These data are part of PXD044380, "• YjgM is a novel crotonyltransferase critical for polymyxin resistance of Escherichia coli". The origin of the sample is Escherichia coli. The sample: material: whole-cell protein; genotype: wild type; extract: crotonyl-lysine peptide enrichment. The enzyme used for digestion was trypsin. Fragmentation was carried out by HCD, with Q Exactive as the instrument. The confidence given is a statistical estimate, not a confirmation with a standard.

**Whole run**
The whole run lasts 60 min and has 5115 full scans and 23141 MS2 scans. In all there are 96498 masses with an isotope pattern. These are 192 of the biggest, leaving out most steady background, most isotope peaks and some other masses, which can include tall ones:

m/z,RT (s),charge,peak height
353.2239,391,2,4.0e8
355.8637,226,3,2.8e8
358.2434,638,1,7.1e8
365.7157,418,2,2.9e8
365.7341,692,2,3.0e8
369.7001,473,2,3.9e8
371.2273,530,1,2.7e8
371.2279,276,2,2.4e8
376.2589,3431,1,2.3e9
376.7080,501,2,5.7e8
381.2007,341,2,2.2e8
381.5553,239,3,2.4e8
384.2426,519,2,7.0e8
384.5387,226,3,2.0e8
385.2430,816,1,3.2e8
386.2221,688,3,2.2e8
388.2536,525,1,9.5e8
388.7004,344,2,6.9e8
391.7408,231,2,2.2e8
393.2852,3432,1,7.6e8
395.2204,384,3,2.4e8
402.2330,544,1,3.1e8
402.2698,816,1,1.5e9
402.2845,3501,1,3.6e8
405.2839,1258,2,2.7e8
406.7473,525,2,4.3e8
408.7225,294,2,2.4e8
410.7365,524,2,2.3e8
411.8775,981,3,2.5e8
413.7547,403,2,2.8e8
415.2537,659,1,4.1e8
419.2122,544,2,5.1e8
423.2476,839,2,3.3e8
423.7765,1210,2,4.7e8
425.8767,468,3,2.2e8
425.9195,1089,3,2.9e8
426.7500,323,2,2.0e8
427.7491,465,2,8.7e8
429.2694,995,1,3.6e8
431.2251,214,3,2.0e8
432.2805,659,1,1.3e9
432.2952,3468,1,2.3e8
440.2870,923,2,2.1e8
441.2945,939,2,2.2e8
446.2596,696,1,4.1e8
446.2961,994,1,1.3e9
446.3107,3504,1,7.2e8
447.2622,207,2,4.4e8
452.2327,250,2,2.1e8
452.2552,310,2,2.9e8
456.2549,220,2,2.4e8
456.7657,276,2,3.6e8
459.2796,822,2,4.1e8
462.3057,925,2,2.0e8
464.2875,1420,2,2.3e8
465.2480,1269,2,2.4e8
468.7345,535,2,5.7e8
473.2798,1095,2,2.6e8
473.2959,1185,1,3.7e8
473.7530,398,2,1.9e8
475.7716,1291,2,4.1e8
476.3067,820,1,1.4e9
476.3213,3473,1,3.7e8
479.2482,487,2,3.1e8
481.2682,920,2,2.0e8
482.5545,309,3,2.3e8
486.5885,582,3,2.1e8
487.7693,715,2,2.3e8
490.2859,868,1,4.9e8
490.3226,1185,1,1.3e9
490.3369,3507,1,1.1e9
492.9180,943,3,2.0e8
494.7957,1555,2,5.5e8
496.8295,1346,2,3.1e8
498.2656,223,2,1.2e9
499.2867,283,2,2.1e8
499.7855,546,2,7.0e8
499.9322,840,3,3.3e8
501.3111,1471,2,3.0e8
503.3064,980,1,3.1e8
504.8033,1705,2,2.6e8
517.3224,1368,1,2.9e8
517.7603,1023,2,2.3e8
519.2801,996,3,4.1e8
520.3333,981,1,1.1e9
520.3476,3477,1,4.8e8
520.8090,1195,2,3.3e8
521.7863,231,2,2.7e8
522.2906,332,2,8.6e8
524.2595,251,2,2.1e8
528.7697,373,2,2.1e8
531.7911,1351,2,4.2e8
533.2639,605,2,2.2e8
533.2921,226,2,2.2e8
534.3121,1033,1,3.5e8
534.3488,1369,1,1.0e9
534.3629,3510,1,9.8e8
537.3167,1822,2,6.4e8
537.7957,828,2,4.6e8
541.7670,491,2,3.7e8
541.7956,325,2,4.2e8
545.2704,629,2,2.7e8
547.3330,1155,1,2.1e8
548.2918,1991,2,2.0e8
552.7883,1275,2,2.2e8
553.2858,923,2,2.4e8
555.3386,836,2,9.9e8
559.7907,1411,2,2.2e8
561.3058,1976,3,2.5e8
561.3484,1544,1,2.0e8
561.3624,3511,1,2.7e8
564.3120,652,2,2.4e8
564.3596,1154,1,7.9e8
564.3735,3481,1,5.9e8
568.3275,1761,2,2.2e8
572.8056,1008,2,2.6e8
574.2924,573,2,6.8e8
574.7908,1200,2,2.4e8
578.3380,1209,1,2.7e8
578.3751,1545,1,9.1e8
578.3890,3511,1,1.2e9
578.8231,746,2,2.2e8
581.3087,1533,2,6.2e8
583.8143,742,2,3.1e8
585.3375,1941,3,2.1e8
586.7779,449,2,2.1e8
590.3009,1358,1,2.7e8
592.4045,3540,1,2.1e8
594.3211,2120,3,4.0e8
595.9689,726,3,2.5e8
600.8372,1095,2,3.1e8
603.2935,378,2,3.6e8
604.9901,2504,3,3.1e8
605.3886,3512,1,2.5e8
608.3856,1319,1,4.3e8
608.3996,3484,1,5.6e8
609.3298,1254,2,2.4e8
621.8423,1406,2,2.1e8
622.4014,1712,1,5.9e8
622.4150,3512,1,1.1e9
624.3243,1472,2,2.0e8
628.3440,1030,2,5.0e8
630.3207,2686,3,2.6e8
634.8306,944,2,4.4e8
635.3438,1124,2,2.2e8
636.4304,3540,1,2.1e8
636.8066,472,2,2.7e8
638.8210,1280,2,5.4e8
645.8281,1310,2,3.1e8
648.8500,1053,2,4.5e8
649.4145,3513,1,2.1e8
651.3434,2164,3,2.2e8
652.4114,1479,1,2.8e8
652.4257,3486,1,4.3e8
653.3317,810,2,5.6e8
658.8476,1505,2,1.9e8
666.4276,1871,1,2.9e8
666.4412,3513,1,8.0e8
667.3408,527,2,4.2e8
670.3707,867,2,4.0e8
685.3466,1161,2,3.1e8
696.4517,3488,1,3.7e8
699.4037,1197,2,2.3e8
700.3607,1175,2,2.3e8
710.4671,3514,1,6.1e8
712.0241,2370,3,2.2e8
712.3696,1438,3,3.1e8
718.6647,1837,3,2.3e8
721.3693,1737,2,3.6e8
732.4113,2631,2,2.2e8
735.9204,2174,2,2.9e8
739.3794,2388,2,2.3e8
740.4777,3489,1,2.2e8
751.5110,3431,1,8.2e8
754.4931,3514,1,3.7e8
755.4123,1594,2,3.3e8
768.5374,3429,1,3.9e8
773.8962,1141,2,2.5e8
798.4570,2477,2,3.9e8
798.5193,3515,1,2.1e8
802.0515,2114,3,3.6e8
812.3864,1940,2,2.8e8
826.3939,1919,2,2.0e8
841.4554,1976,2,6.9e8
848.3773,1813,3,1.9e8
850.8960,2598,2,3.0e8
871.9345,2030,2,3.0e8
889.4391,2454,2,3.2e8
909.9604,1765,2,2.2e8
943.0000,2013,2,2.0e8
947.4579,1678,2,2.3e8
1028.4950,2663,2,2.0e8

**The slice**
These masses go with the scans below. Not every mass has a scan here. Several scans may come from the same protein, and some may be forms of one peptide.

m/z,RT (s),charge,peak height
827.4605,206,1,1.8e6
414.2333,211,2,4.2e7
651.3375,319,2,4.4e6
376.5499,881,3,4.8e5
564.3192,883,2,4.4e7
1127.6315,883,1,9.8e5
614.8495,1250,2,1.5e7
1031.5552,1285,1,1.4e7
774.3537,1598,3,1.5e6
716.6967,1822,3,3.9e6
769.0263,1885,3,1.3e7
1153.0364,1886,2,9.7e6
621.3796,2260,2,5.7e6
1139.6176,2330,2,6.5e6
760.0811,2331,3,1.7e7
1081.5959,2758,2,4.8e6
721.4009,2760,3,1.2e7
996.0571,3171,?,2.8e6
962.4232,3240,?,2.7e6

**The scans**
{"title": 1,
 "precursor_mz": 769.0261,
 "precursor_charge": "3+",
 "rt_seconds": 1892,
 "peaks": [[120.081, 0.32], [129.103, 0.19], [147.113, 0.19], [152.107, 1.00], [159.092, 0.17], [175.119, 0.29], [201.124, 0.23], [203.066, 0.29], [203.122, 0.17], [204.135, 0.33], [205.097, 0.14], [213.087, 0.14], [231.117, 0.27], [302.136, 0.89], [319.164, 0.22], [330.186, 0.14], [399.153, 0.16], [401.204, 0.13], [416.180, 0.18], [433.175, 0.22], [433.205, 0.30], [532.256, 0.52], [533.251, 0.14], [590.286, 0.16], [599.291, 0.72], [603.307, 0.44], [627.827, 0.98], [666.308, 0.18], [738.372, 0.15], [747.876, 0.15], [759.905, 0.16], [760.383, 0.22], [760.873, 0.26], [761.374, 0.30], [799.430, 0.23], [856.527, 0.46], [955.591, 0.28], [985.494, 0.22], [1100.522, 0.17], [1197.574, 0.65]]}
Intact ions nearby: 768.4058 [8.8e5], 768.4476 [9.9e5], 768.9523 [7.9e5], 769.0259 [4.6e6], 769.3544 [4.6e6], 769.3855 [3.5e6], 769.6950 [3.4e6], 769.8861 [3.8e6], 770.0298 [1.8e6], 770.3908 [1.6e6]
Top hit: SDVMVVGFDGTPDGEK[+68.0262]AVNDGK
Confidence: 99%
From: Ribose import binding protein RbsB (rbsB, P02925)
Interpreted peaks: 302.136 -> b3, 599.291 -> y11^2, 1197.574 -> y11, 603.307 -> y6, 204.135 -> y2, 120.081 -> Imm-F, 433.205 -> y4, 203.066 -> b2, 231.117 -> internal-VM, 799.430 -> y7, 985.494 -> y9, 433.175 -> b4, 319.164 -> y3, 147.113 -> y1, 129.103 -> y1-H2O, 416.180 -> y4-NH3, 666.308 -> internal-PDGEK[+68.0262]A, 1100.522 -> y10, 203.122 -> internal-VM-CO, 399.153 -> internal-PDGE, 590.286 -> y11-H2O^2, 213.087 -> internal-PD, 205.097 -> internal-GF, 330.186 -> internal-VMV

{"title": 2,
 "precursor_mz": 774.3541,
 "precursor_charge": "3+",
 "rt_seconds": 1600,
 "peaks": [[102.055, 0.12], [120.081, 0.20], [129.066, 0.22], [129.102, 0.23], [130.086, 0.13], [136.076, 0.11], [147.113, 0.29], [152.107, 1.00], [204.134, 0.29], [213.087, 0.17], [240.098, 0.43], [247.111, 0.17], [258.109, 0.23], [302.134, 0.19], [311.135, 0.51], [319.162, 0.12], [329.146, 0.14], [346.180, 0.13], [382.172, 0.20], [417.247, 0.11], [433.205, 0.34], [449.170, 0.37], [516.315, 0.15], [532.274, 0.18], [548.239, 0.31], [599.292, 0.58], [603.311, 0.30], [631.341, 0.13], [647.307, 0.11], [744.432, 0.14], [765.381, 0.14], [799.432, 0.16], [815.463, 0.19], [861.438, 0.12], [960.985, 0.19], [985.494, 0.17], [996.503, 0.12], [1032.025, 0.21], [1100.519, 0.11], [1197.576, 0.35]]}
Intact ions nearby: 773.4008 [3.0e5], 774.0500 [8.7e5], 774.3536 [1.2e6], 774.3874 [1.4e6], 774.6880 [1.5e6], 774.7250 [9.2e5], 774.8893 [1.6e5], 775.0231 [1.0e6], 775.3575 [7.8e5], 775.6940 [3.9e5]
Against scan 1, the neutral mass is about 15.98 Da heavier. The peaks in common include that scan's y3, y4, y6, y7, y9, y10, y11 and y11^2. Shifted by that mass: that scan's b4 to 449.170.
Top hit: SDVM[+15.9949]VVGFDGTPDGEK[+68.0262]AVNDGK
Confidence: 90%
From: Ribose import binding protein RbsB (rbsB, P02925)
Interpreted peaks: 599.292 -> y11^2, 449.170 -> b4, 1197.576 -> y11, 433.205 -> y4, 548.239 -> b5, 603.311 -> y6, 147.113 -> y1, 204.134 -> y2, 129.102 -> y1-H2O, 120.081 -> Imm-F, 302.134 -> b3, 532.274 -> y5, 985.494 -> y9, 213.087 -> internal-PD, 247.111 -> internal-VM[+15.9949], 799.432 -> y7, 329.146 -> internal-VND, 346.180 -> internal-VM[+15.9949]V, 130.086 -> y1-NH3, 319.162 -> y3, 102.055 -> Imm-E, 1100.519 -> y10, 647.307 -> b6

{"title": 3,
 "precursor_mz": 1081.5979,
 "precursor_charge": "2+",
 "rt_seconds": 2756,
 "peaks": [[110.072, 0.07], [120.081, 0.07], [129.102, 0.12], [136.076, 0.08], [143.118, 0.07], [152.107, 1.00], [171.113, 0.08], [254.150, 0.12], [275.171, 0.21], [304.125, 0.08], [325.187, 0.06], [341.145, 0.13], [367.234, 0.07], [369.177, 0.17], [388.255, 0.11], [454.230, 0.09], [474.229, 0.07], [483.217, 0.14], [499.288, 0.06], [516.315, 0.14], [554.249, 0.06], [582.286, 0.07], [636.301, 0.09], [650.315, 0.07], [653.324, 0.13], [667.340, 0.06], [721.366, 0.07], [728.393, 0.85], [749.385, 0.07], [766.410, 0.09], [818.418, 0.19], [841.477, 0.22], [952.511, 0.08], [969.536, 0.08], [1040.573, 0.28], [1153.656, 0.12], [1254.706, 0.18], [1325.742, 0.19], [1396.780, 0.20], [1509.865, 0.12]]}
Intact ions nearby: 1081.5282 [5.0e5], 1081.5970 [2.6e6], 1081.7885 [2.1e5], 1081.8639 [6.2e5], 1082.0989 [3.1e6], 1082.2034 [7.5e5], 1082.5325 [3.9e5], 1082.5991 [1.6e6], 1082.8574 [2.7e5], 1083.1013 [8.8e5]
Top hit: AVNDGK[+68.0262]LAATIAQLPDQIGAK
Confidence: 99%
From: Ribose import binding protein RbsB (rbsB, P02925)
Interpreted peaks: 728.393 -> y7, 1040.573 -> y10, 841.477 -> y8, 275.171 -> y3, 1396.780 -> y14, 1325.742 -> y13, 1254.706 -> y12, 369.177 -> internal-DGK[+68.0262], 516.315 -> y5, 483.217 -> internal-NDGK[+68.0262], 653.324 -> b6, 341.145 -> internal-PDQ, 1153.656 -> y11, 129.102 -> y1-H2O, 254.150 -> internal-GK[+68.0262], 1509.865 -> y15, 388.255 -> y4, 454.230 -> internal-QLPD, 766.410 -> b7, 636.301 -> b6-NH3, 171.113 -> b2, 969.536 -> y9, 952.511 -> y9-NH3, 749.385 -> b7-NH3, 582.286 -> internal-PDQIGA, 367.234 -> internal-GK[+68.0262]L, 143.118 -> a2, 499.288 -> y5-NH3

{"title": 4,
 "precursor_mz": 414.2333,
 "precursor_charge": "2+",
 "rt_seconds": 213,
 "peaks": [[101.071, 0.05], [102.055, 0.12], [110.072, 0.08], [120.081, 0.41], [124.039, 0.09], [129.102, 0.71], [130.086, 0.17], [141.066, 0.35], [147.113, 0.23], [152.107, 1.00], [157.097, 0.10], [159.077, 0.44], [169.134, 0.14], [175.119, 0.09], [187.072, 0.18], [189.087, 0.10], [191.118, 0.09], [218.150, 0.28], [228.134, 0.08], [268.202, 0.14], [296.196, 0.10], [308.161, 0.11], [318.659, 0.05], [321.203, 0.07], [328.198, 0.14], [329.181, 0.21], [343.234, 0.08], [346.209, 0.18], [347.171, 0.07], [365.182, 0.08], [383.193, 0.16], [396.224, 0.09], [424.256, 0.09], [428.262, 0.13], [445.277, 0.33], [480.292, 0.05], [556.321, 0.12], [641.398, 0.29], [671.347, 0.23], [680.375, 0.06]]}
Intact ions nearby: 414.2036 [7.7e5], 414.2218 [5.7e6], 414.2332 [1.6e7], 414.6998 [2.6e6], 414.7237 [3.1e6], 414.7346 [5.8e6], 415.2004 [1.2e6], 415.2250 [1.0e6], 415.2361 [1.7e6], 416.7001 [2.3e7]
Top hit: GEK[+68.0262]VQAK
Confidence: 99%
From: Ribose import binding protein RbsB (rbsB, P02925)
Interpreted peaks: 129.102 -> y1-H2O, 159.077 -> a2, 445.277 -> y4, 641.398 -> y5, 218.150 -> y2, 147.113 -> y1, 329.181 -> y3-NH3, 346.209 -> y3, 187.072 -> b2, 130.086 -> y1-NH3, 383.193 -> b3, 328.198 -> y3-H2O, 102.055 -> Imm-E, 424.256 -> internal-K[+68.0262]VQ, 365.182 -> b3-H2O, 321.203 -> y5^2, 101.071 -> Imm-Q

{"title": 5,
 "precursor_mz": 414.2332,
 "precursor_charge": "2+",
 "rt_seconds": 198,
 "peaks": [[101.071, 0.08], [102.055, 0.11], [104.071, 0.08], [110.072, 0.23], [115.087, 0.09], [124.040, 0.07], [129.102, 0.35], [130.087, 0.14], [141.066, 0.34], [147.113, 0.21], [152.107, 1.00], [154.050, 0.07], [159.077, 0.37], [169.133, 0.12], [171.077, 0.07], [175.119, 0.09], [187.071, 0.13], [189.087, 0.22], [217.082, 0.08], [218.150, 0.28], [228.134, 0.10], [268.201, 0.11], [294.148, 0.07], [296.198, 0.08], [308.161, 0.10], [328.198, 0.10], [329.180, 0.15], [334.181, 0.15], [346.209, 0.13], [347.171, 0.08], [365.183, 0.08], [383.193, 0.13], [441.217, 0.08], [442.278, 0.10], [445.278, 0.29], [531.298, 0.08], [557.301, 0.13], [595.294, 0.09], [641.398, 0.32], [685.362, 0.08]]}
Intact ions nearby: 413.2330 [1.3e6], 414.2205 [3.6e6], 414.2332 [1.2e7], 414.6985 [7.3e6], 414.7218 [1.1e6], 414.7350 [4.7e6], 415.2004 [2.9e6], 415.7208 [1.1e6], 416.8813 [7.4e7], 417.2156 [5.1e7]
Same precursor as scan 4 and at about the same time. Recurring here: that scan's b2, b3, y1, y2, y3, y4 and y5.
Top hit: GEK[+68.0262]VQAK
Confidence: 99%
From: Ribose import binding protein RbsB (rbsB, P02925)
Interpreted peaks: 159.077 -> a2, 129.102 -> y1-H2O, 641.398 -> y5, 445.278 -> y4, 218.150 -> y2, 147.113 -> y1, 329.180 -> y3-NH3, 130.087 -> y1-NH3, 187.071 -> b2, 383.193 -> b3, 346.209 -> y3, 102.055 -> Imm-E, 328.198 -> y3-H2O, 365.183 -> b3-H2O, 101.071 -> Imm-Q

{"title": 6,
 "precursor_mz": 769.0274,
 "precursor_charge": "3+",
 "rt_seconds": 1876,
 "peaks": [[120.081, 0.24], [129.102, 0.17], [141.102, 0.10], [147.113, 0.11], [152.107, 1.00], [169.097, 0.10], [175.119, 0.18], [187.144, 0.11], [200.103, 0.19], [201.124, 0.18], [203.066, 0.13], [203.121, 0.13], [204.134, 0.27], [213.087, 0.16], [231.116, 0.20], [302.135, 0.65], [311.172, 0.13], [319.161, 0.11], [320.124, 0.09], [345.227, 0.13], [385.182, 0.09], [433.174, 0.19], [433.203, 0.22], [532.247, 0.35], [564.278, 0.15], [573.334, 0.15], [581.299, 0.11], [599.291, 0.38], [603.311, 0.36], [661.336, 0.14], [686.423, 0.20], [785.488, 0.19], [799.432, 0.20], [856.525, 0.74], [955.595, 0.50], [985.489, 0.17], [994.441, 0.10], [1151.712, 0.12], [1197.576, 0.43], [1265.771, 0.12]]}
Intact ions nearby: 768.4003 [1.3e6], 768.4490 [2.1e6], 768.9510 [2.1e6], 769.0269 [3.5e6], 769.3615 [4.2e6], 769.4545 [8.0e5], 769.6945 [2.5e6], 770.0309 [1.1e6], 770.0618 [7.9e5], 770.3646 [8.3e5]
Same precursor as scan 1 and at about the same time. Shared peaks include scan 1's y2, y3, y4, y6, y7, y9, y11 and y11^2.
Top hit: SDVMVVGFDGTPDGEK[+68.0262]AVNDGK
Confidence: 99%
From: Ribose import binding protein RbsB (rbsB, P02925)
Interpreted peaks: 302.135 -> b3, 1197.576 -> y11, 599.291 -> y11^2, 603.311 -> y6, 532.247 -> b5, 204.134 -> y2, 120.081 -> Imm-F, 433.203 -> y4, 799.432 -> y7, 231.116 -> internal-VM, 433.174 -> b4, 129.102 -> y1-H2O, 985.489 -> y9, 213.087 -> internal-PD, 203.121 -> internal-VM-CO, 203.066 -> b2, 147.113 -> y1, 319.161 -> y3, 320.124 -> internal-GFD

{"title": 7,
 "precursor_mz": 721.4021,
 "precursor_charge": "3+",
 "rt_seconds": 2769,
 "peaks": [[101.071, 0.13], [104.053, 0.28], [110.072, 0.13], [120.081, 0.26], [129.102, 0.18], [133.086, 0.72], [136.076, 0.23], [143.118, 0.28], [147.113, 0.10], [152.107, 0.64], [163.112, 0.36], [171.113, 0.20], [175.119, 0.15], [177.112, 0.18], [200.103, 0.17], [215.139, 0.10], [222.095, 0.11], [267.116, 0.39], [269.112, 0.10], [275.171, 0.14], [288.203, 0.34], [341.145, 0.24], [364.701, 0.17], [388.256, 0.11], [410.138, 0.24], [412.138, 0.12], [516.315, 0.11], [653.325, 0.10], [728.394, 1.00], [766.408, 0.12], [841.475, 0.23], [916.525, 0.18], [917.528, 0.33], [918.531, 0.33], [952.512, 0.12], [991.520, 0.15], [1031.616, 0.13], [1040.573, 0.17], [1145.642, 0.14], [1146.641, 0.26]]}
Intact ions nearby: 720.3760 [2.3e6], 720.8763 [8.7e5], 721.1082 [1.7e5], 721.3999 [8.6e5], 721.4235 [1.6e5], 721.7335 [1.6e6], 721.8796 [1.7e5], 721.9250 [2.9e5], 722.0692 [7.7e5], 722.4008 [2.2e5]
The same neutral mass as scan 3, in a different charge state and at about the same time. Shared peaks include that scan's b6, b7, y3, y4, y5, y7, y8 and y10.
Top hit: AVNDGK[+68.0262]LAATIAQLPDQIGAK
Confidence: 99%
From: Ribose import binding protein RbsB (rbsB, P02925)
Interpreted peaks: 728.394 -> y7, 143.118 -> a2, 341.145 -> internal-PDQ, 841.475 -> y8, 171.113 -> b2, 129.102 -> y1-H2O, 364.701 -> y7^2, 1040.573 -> y10, 991.520 -> b10-H2O, 275.171 -> y3, 101.071 -> Imm-Q, 952.512 -> y9-NH3, 766.408 -> b7, 516.315 -> y5, 388.256 -> y4, 147.113 -> y1, 653.325 -> b6

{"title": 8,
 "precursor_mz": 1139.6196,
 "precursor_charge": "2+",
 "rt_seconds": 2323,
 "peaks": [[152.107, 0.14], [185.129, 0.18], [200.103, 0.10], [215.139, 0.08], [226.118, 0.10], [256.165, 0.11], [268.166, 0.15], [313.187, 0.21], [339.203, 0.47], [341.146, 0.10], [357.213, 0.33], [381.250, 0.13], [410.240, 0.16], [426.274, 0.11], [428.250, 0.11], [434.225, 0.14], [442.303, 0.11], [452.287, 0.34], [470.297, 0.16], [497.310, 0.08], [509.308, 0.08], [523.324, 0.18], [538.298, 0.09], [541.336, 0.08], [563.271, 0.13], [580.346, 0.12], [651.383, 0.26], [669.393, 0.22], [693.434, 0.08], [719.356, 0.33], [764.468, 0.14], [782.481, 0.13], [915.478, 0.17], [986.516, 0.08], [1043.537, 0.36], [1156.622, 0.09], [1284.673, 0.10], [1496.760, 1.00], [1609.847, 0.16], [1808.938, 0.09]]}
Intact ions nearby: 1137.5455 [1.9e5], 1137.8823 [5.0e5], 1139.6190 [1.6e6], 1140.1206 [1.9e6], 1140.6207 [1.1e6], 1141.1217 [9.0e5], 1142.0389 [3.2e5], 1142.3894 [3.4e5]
Top hit: LAATIAQLPDQIGAK[+68.0262]GVETADK
Confidence: 99%
From: Ribose import binding protein RbsB (rbsB, P02925)
Interpreted peaks: 1496.760 -> y14, 339.203 -> b4-H2O, 1043.537 -> y10, 452.287 -> b5-H2O, 719.356 -> y7, 357.213 -> b4, 651.383 -> b7-H2O, 669.393 -> b7, 313.187 -> internal-IAQ, 523.324 -> b6-H2O, 185.129 -> b2, 915.478 -> y8, 410.240 -> internal-AQLP, 470.297 -> b5, 1609.847 -> y15, 268.166 -> internal-AK[+68.0262], 434.225 -> y4, 764.468 -> b8-H2O, 782.481 -> b8, 563.271 -> y5, 256.165 -> b3, 426.274 -> internal-IAQL, 442.303 -> a5, 1284.673 -> y12, 200.103 -> internal-AQ, 341.146 -> internal-PDQ, 1156.622 -> y11, 1808.938 -> y17, 986.516 -> y9, 215.139 -> internal-TI, 541.336 -> b6

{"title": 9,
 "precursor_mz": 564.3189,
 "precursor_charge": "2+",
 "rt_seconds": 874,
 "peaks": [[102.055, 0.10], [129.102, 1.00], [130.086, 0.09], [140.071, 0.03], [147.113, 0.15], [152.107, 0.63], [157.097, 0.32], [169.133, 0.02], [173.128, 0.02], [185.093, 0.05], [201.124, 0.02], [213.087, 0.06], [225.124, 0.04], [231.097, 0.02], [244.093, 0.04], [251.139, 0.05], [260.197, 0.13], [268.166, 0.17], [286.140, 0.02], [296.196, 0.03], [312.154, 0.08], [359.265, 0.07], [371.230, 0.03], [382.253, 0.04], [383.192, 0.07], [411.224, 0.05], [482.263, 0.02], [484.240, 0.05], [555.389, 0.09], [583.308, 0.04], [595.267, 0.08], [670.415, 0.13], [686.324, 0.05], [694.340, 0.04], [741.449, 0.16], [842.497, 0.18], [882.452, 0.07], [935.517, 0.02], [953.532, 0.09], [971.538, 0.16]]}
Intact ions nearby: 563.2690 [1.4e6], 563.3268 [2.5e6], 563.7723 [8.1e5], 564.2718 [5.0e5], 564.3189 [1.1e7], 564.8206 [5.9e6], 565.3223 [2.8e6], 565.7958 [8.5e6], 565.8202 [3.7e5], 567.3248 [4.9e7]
Top hit: GVETADK[+68.0262]VLK
Confidence: 99%
From: Ribose import binding protein RbsB (rbsB, P02925)
Interpreted peaks: 129.102 -> a2, 157.097 -> b2, 842.497 -> y7, 971.538 -> y8, 741.449 -> y6, 147.113 -> y1, 670.415 -> y5, 260.197 -> y2, 102.055 -> Imm-E, 953.532 -> y8-H2O, 130.086 -> y1-NH3, 555.389 -> y4, 312.154 -> internal-DK[+68.0262], 359.265 -> y3, 383.192 -> internal-ADK[+68.0262], 213.087 -> internal-ET-H2O, 411.224 -> internal-DK[+68.0262]V, 484.240 -> internal-TADK[+68.0262], 371.230 -> y6^2, 296.196 -> internal-K[+68.0262]V, 482.263 -> b9-H2O^2, 231.097 -> internal-ET, 286.140 -> b3

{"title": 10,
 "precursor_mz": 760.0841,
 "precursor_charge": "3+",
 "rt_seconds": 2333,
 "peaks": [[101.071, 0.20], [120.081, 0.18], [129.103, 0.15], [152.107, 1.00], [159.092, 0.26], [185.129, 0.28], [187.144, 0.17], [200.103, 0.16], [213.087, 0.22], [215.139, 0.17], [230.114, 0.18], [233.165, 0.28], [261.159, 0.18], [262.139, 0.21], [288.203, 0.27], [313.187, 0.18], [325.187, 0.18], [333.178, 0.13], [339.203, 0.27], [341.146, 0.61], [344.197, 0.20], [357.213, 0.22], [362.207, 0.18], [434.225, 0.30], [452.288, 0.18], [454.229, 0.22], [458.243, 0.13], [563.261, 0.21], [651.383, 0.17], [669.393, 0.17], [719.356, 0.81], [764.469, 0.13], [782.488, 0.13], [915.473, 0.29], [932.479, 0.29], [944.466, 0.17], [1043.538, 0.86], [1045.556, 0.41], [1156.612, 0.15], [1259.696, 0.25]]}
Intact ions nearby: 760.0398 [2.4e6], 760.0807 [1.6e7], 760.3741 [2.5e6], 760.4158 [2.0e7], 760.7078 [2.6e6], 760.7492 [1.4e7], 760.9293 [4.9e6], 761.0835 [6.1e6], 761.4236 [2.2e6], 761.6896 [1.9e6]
The same neutral mass as scan 8, in a different charge state and at about the same time. Shared peaks include scan 8's b4, b7, y4, y5, y7, y8, y10 and y11.
Top hit: LAATIAQLPDQIGAK[+68.0262]GVETADK
Confidence: 99%
From: Ribose import binding protein RbsB (rbsB, P02925)
Interpreted peaks: 1043.538 -> y10, 719.356 -> y7, 341.146 -> internal-PDQ, 434.225 -> y4, 915.473 -> y8, 185.129 -> b2, 339.203 -> b4-H2O, 213.087 -> internal-PD, 357.213 -> b4, 454.229 -> internal-QLPD, 262.139 -> y2, 563.261 -> y5, 101.071 -> Imm-Q, 452.288 -> b5-H2O, 325.187 -> internal-GAK[+68.0262], 313.187 -> internal-IAQ, 669.393 -> b7, 651.383 -> b7-H2O, 215.139 -> internal-TI, 187.144 -> internal-TI-CO, 200.103 -> internal-AQ, 129.103 -> y1-H2O, 1156.612 -> y11, 458.243 -> y8^2, 764.469 -> b8-H2O, 333.178 -> y3

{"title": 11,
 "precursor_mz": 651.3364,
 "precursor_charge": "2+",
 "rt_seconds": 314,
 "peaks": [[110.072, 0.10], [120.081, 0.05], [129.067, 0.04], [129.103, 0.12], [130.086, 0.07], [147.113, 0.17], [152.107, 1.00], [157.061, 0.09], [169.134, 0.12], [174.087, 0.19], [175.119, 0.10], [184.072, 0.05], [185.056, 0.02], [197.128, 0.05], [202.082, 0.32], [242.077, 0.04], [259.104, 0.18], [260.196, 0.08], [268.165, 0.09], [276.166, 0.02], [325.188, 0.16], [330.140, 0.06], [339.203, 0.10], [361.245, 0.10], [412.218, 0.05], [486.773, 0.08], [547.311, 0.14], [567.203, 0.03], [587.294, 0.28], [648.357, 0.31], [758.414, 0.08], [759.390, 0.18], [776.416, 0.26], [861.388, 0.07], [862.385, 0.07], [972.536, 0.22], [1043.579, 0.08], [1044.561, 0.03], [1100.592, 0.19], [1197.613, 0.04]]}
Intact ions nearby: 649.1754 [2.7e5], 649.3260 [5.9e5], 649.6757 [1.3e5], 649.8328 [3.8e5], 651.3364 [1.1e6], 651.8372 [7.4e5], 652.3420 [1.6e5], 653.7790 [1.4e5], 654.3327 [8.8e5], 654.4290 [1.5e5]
Top hit: NSGAK[+68.0262]QTGETLK
Confidence: 99%
From: Protein MioC (mioC, P58208)
Interpreted peaks: 202.082 -> b2, 648.357 -> y6, 776.416 -> y7, 972.536 -> y8, 174.087 -> a2, 1100.592 -> y10, 759.390 -> y7-NH3, 259.104 -> b3, 147.113 -> y1, 325.188 -> internal-K[+68.0262]Q, 547.311 -> y5, 129.103 -> y1-H2O, 361.245 -> y3, 268.165 -> internal-AK[+68.0262], 1043.579 -> y9, 486.773 -> y8^2, 260.196 -> y2, 130.086 -> y1-NH3, 330.140 -> b4, 412.218 -> internal-SGAK[+68.0262], 184.072 -> b2-H2O, 242.077 -> b3-NH3, 129.067 -> internal-GA, 185.056 -> b2-NH3

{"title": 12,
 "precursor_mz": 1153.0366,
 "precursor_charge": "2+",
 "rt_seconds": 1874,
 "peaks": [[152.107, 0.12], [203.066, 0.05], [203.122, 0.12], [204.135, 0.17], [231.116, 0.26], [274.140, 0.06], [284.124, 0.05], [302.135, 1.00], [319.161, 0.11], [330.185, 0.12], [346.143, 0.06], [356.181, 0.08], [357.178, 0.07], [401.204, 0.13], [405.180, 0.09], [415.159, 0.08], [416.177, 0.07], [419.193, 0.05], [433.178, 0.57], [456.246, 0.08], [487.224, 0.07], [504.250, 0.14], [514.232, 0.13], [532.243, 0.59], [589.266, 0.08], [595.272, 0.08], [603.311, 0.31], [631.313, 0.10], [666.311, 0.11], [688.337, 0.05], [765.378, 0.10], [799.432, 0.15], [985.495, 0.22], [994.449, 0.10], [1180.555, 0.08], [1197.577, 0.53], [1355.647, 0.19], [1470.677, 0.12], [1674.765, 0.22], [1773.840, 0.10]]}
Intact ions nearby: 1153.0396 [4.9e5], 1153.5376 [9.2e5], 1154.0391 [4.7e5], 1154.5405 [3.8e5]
Same neutral mass as scan 6, at another charge and at about the same time. Recurring here: that scan's b4, b5, y2, y3, y6, y7, y9 and y11.
Top hit: SDVMVVGFDGTPDGEK[+68.0262]AVNDGK
Confidence: 99%
From: Ribose import binding protein RbsB (rbsB, P02925)
Interpreted peaks: 302.135 -> b3, 532.243 -> b5, 433.178 -> b4, 1197.577 -> y11, 603.311 -> y6, 231.116 -> internal-VM, 985.495 -> y9, 1674.765 -> y16, 1355.647 -> y13, 204.135 -> y2, 799.432 -> y7, 504.250 -> a5, 514.232 -> b5-H2O, 203.122 -> internal-VM-CO, 330.185 -> internal-VMV, 1470.677 -> y14, 319.161 -> y3, 666.311 -> internal-PDGEK[+68.0262]A, 631.313 -> b6, 1773.840 -> y17, 405.180 -> a4, 595.272 -> internal-PDGEK[+68.0262], 1180.555 -> y11-NH3, 416.177 -> y4-NH3, 274.140 -> a3, 346.143 -> internal-DVM, 203.066 -> b2, 688.337 -> b7, 419.193 -> internal-VGFD, 284.124 -> b3-H2O

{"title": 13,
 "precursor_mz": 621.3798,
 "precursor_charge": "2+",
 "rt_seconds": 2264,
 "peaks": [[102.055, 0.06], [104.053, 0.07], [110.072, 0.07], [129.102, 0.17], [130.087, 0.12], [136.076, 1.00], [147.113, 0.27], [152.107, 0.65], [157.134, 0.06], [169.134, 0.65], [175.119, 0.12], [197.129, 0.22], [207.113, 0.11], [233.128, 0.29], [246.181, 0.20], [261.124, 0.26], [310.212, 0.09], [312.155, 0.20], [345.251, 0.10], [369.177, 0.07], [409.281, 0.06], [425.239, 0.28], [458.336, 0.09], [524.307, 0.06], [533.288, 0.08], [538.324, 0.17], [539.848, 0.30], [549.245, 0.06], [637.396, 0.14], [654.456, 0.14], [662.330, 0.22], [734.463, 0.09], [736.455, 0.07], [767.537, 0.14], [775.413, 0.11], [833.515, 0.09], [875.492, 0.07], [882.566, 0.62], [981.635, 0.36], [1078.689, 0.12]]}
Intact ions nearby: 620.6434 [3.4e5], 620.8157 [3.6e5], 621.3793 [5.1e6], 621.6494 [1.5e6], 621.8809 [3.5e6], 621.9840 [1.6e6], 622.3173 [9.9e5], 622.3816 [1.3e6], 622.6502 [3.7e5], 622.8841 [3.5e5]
Top hit: YPVDLK[+68.0262]LVVK
Confidence: 99%
From: Ribose import binding protein RbsB (rbsB, P02925)
Interpreted peaks: 136.076 -> Imm-Y, 169.134 -> internal-PV-CO, 882.566 -> y7, 981.635 -> y8, 539.848 -> y9^2, 233.128 -> a2, 425.239 -> internal-DLK[+68.0262], 147.113 -> y1, 261.124 -> b2, 197.129 -> internal-PV, 312.155 -> internal-PVD, 246.181 -> y2, 129.102 -> y1-H2O, 538.324 -> internal-DLK[+68.0262]L, 767.537 -> y6, 654.456 -> y5, 1078.689 -> y9, 130.087 -> y1-NH3, 345.251 -> y3, 310.212 -> internal-LK[+68.0262], 458.336 -> y4, 524.307 -> internal-VDLK[+68.0262], 409.281 -> internal-K[+68.0262]LV

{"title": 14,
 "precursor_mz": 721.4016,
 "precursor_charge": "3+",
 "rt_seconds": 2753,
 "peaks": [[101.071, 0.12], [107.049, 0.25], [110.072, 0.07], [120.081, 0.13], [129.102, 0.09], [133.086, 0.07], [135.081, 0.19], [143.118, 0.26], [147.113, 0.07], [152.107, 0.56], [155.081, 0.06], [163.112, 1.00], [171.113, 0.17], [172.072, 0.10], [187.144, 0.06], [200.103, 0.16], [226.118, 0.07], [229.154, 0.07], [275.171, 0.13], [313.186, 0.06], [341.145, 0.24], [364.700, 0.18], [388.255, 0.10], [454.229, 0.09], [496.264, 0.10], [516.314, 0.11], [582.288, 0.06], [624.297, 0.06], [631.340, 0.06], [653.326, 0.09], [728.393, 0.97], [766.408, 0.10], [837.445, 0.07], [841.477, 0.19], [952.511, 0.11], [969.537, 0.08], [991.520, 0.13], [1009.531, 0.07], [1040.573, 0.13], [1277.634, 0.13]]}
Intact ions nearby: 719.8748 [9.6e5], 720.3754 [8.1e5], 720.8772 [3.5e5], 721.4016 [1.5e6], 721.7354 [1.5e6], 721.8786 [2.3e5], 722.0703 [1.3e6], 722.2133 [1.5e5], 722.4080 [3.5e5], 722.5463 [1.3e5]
The same precursor as scan 7 and at about the same time. Recurring here: scan 7's y1, y3, y4, y5, y7, y7^2, y8 and y10.
Top hit: AVNDGK[+68.0262]LAATIAQLPDQIGAK
Confidence: 99%
From: Ribose import binding protein RbsB (rbsB, P02925)
Interpreted peaks: 728.393 -> y7, 143.118 -> a2, 341.145 -> internal-PDQ, 841.477 -> y8, 364.700 -> y7^2, 171.113 -> b2, 200.103 -> internal-AQ, 991.520 -> b10-H2O, 1040.573 -> y10, 275.171 -> y3, 101.071 -> Imm-Q, 952.511 -> y9-NH3, 516.314 -> y5, 388.255 -> y4, 496.264 -> b10-H2O^2, 766.408 -> b7, 129.102 -> y1-H2O, 454.229 -> internal-QLPD, 653.326 -> b6, 969.537 -> y9, 837.445 -> b8, 147.113 -> y1, 1009.531 -> b10, 313.186 -> internal-IAQ, 631.340 -> y6, 582.288 -> internal-PDQIGA

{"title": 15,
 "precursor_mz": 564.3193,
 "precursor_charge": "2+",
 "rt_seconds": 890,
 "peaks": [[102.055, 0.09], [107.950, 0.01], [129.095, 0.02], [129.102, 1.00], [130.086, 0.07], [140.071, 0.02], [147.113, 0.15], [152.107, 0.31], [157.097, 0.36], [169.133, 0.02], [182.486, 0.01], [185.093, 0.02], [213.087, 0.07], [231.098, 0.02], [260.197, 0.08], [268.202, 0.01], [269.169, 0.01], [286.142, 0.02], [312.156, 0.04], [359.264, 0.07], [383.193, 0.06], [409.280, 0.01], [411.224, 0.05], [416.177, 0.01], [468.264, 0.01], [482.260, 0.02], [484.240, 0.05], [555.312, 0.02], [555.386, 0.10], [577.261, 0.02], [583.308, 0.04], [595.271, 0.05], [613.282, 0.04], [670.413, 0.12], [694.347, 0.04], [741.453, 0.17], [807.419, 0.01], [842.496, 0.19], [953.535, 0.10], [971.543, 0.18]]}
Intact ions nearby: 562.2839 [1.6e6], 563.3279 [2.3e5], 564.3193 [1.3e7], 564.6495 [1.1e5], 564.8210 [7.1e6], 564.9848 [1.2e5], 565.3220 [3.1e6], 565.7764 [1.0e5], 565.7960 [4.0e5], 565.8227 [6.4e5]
The same precursor as scan 9 and at about the same time. The peaks in common include that scan's y1, y2, y3, y4, y5, y6, y7 and y8.
Top hit: GVETADK[+68.0262]VLK
Confidence: 99%
From: Ribose import binding protein RbsB (rbsB, P02925)
Interpreted peaks: 129.102 -> a2, 157.097 -> b2, 842.496 -> y7, 971.543 -> y8, 741.453 -> y6, 147.113 -> y1, 670.413 -> y5, 555.386 -> y4, 953.535 -> y8-H2O, 102.055 -> Imm-E, 260.197 -> y2, 130.086 -> y1-NH3, 359.264 -> y3, 213.087 -> internal-ET-H2O, 383.193 -> internal-ADK[+68.0262], 411.224 -> internal-DK[+68.0262]V, 484.240 -> internal-TADK[+68.0262], 312.156 -> internal-DK[+68.0262], 482.260 -> b9-H2O^2, 286.142 -> b3, 555.312 -> precursor-H2O^2, 231.098 -> internal-ET, 409.280 -> internal-K[+68.0262]VL

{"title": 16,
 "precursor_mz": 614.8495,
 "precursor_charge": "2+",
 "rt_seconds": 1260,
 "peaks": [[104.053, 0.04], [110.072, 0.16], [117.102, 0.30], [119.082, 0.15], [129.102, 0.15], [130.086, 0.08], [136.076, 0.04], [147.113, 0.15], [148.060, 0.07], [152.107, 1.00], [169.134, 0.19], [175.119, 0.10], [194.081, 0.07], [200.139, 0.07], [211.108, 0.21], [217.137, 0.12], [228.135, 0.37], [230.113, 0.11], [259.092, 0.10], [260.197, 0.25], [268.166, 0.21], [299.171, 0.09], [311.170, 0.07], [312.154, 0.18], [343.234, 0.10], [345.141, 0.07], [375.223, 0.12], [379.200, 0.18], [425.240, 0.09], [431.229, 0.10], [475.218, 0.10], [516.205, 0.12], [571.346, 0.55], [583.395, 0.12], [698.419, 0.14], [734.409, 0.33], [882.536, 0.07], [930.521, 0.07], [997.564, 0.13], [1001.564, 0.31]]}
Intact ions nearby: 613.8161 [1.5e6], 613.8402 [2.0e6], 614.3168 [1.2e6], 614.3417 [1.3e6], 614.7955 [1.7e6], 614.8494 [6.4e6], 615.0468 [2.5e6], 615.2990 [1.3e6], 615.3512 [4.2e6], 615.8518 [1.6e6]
Top hit: VQAK[+68.0262]YPVDLK
Confidence: 99%
From: Ribose import binding protein RbsB (rbsB, P02925)
Interpreted peaks: 571.346 -> y5, 228.135 -> b2, 734.409 -> y6, 1001.564 -> y8, 260.197 -> y2, 211.108 -> b2-NH3, 312.154 -> internal-PVD, 147.113 -> y1, 129.102 -> y1-H2O, 375.223 -> y3, 475.218 -> internal-YPVD, 431.229 -> internal-AK[+68.0262]Y, 425.240 -> internal-PVDL, 299.171 -> b3, 130.086 -> y1-NH3, 200.139 -> a2, 136.076 -> Imm-Y

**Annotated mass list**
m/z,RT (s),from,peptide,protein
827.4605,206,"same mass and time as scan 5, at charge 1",GEK[+68.0262]VQAK,rbsB
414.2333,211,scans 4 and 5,GEK[+68.0262]VQAK,rbsB
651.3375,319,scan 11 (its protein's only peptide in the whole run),NSGAK[+68.0262]QTGETLK,mioC (rests on one peptide)
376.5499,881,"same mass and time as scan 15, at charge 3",GVETADK[+68.0262]VLK,rbsB
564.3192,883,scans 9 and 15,GVETADK[+68.0262]VLK,rbsB
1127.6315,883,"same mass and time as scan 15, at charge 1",GVETADK[+68.0262]VLK,rbsB
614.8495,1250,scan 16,VQAK[+68.0262]YPVDLK,rbsB
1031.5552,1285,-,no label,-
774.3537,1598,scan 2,SDVM[+15.9949]VVGFDGTPDGEK[+68.0262]AVNDGK,rbsB
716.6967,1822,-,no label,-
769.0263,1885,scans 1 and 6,SDVMVVGFDGTPDGEK[+68.0262]AVNDGK,rbsB
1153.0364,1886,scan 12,SDVMVVGFDGTPDGEK[+68.0262]AVNDGK,rbsB
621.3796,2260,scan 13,YPVDLK[+68.0262]LVVK,rbsB
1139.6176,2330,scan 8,LAATIAQLPDQIGAK[+68.0262]GVETADK,rbsB
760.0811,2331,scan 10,LAATIAQLPDQIGAK[+68.0262]GVETADK,rbsB
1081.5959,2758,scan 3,AVNDGK[+68.0262]LAATIAQLPDQIGAK,rbsB
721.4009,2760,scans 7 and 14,AVNDGK[+68.0262]LAATIAQLPDQIGAK,rbsB
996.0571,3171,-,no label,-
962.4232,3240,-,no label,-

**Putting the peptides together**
- Scans 1, 2, 3, 4, 5, 6, 7, 8, 9, 10, 12, 13, 14, 15 and 16: 7 peptides of Ribose import binding protein RbsB (rbsB, P02925). These scans cover residues 232-295 of its 296 residues.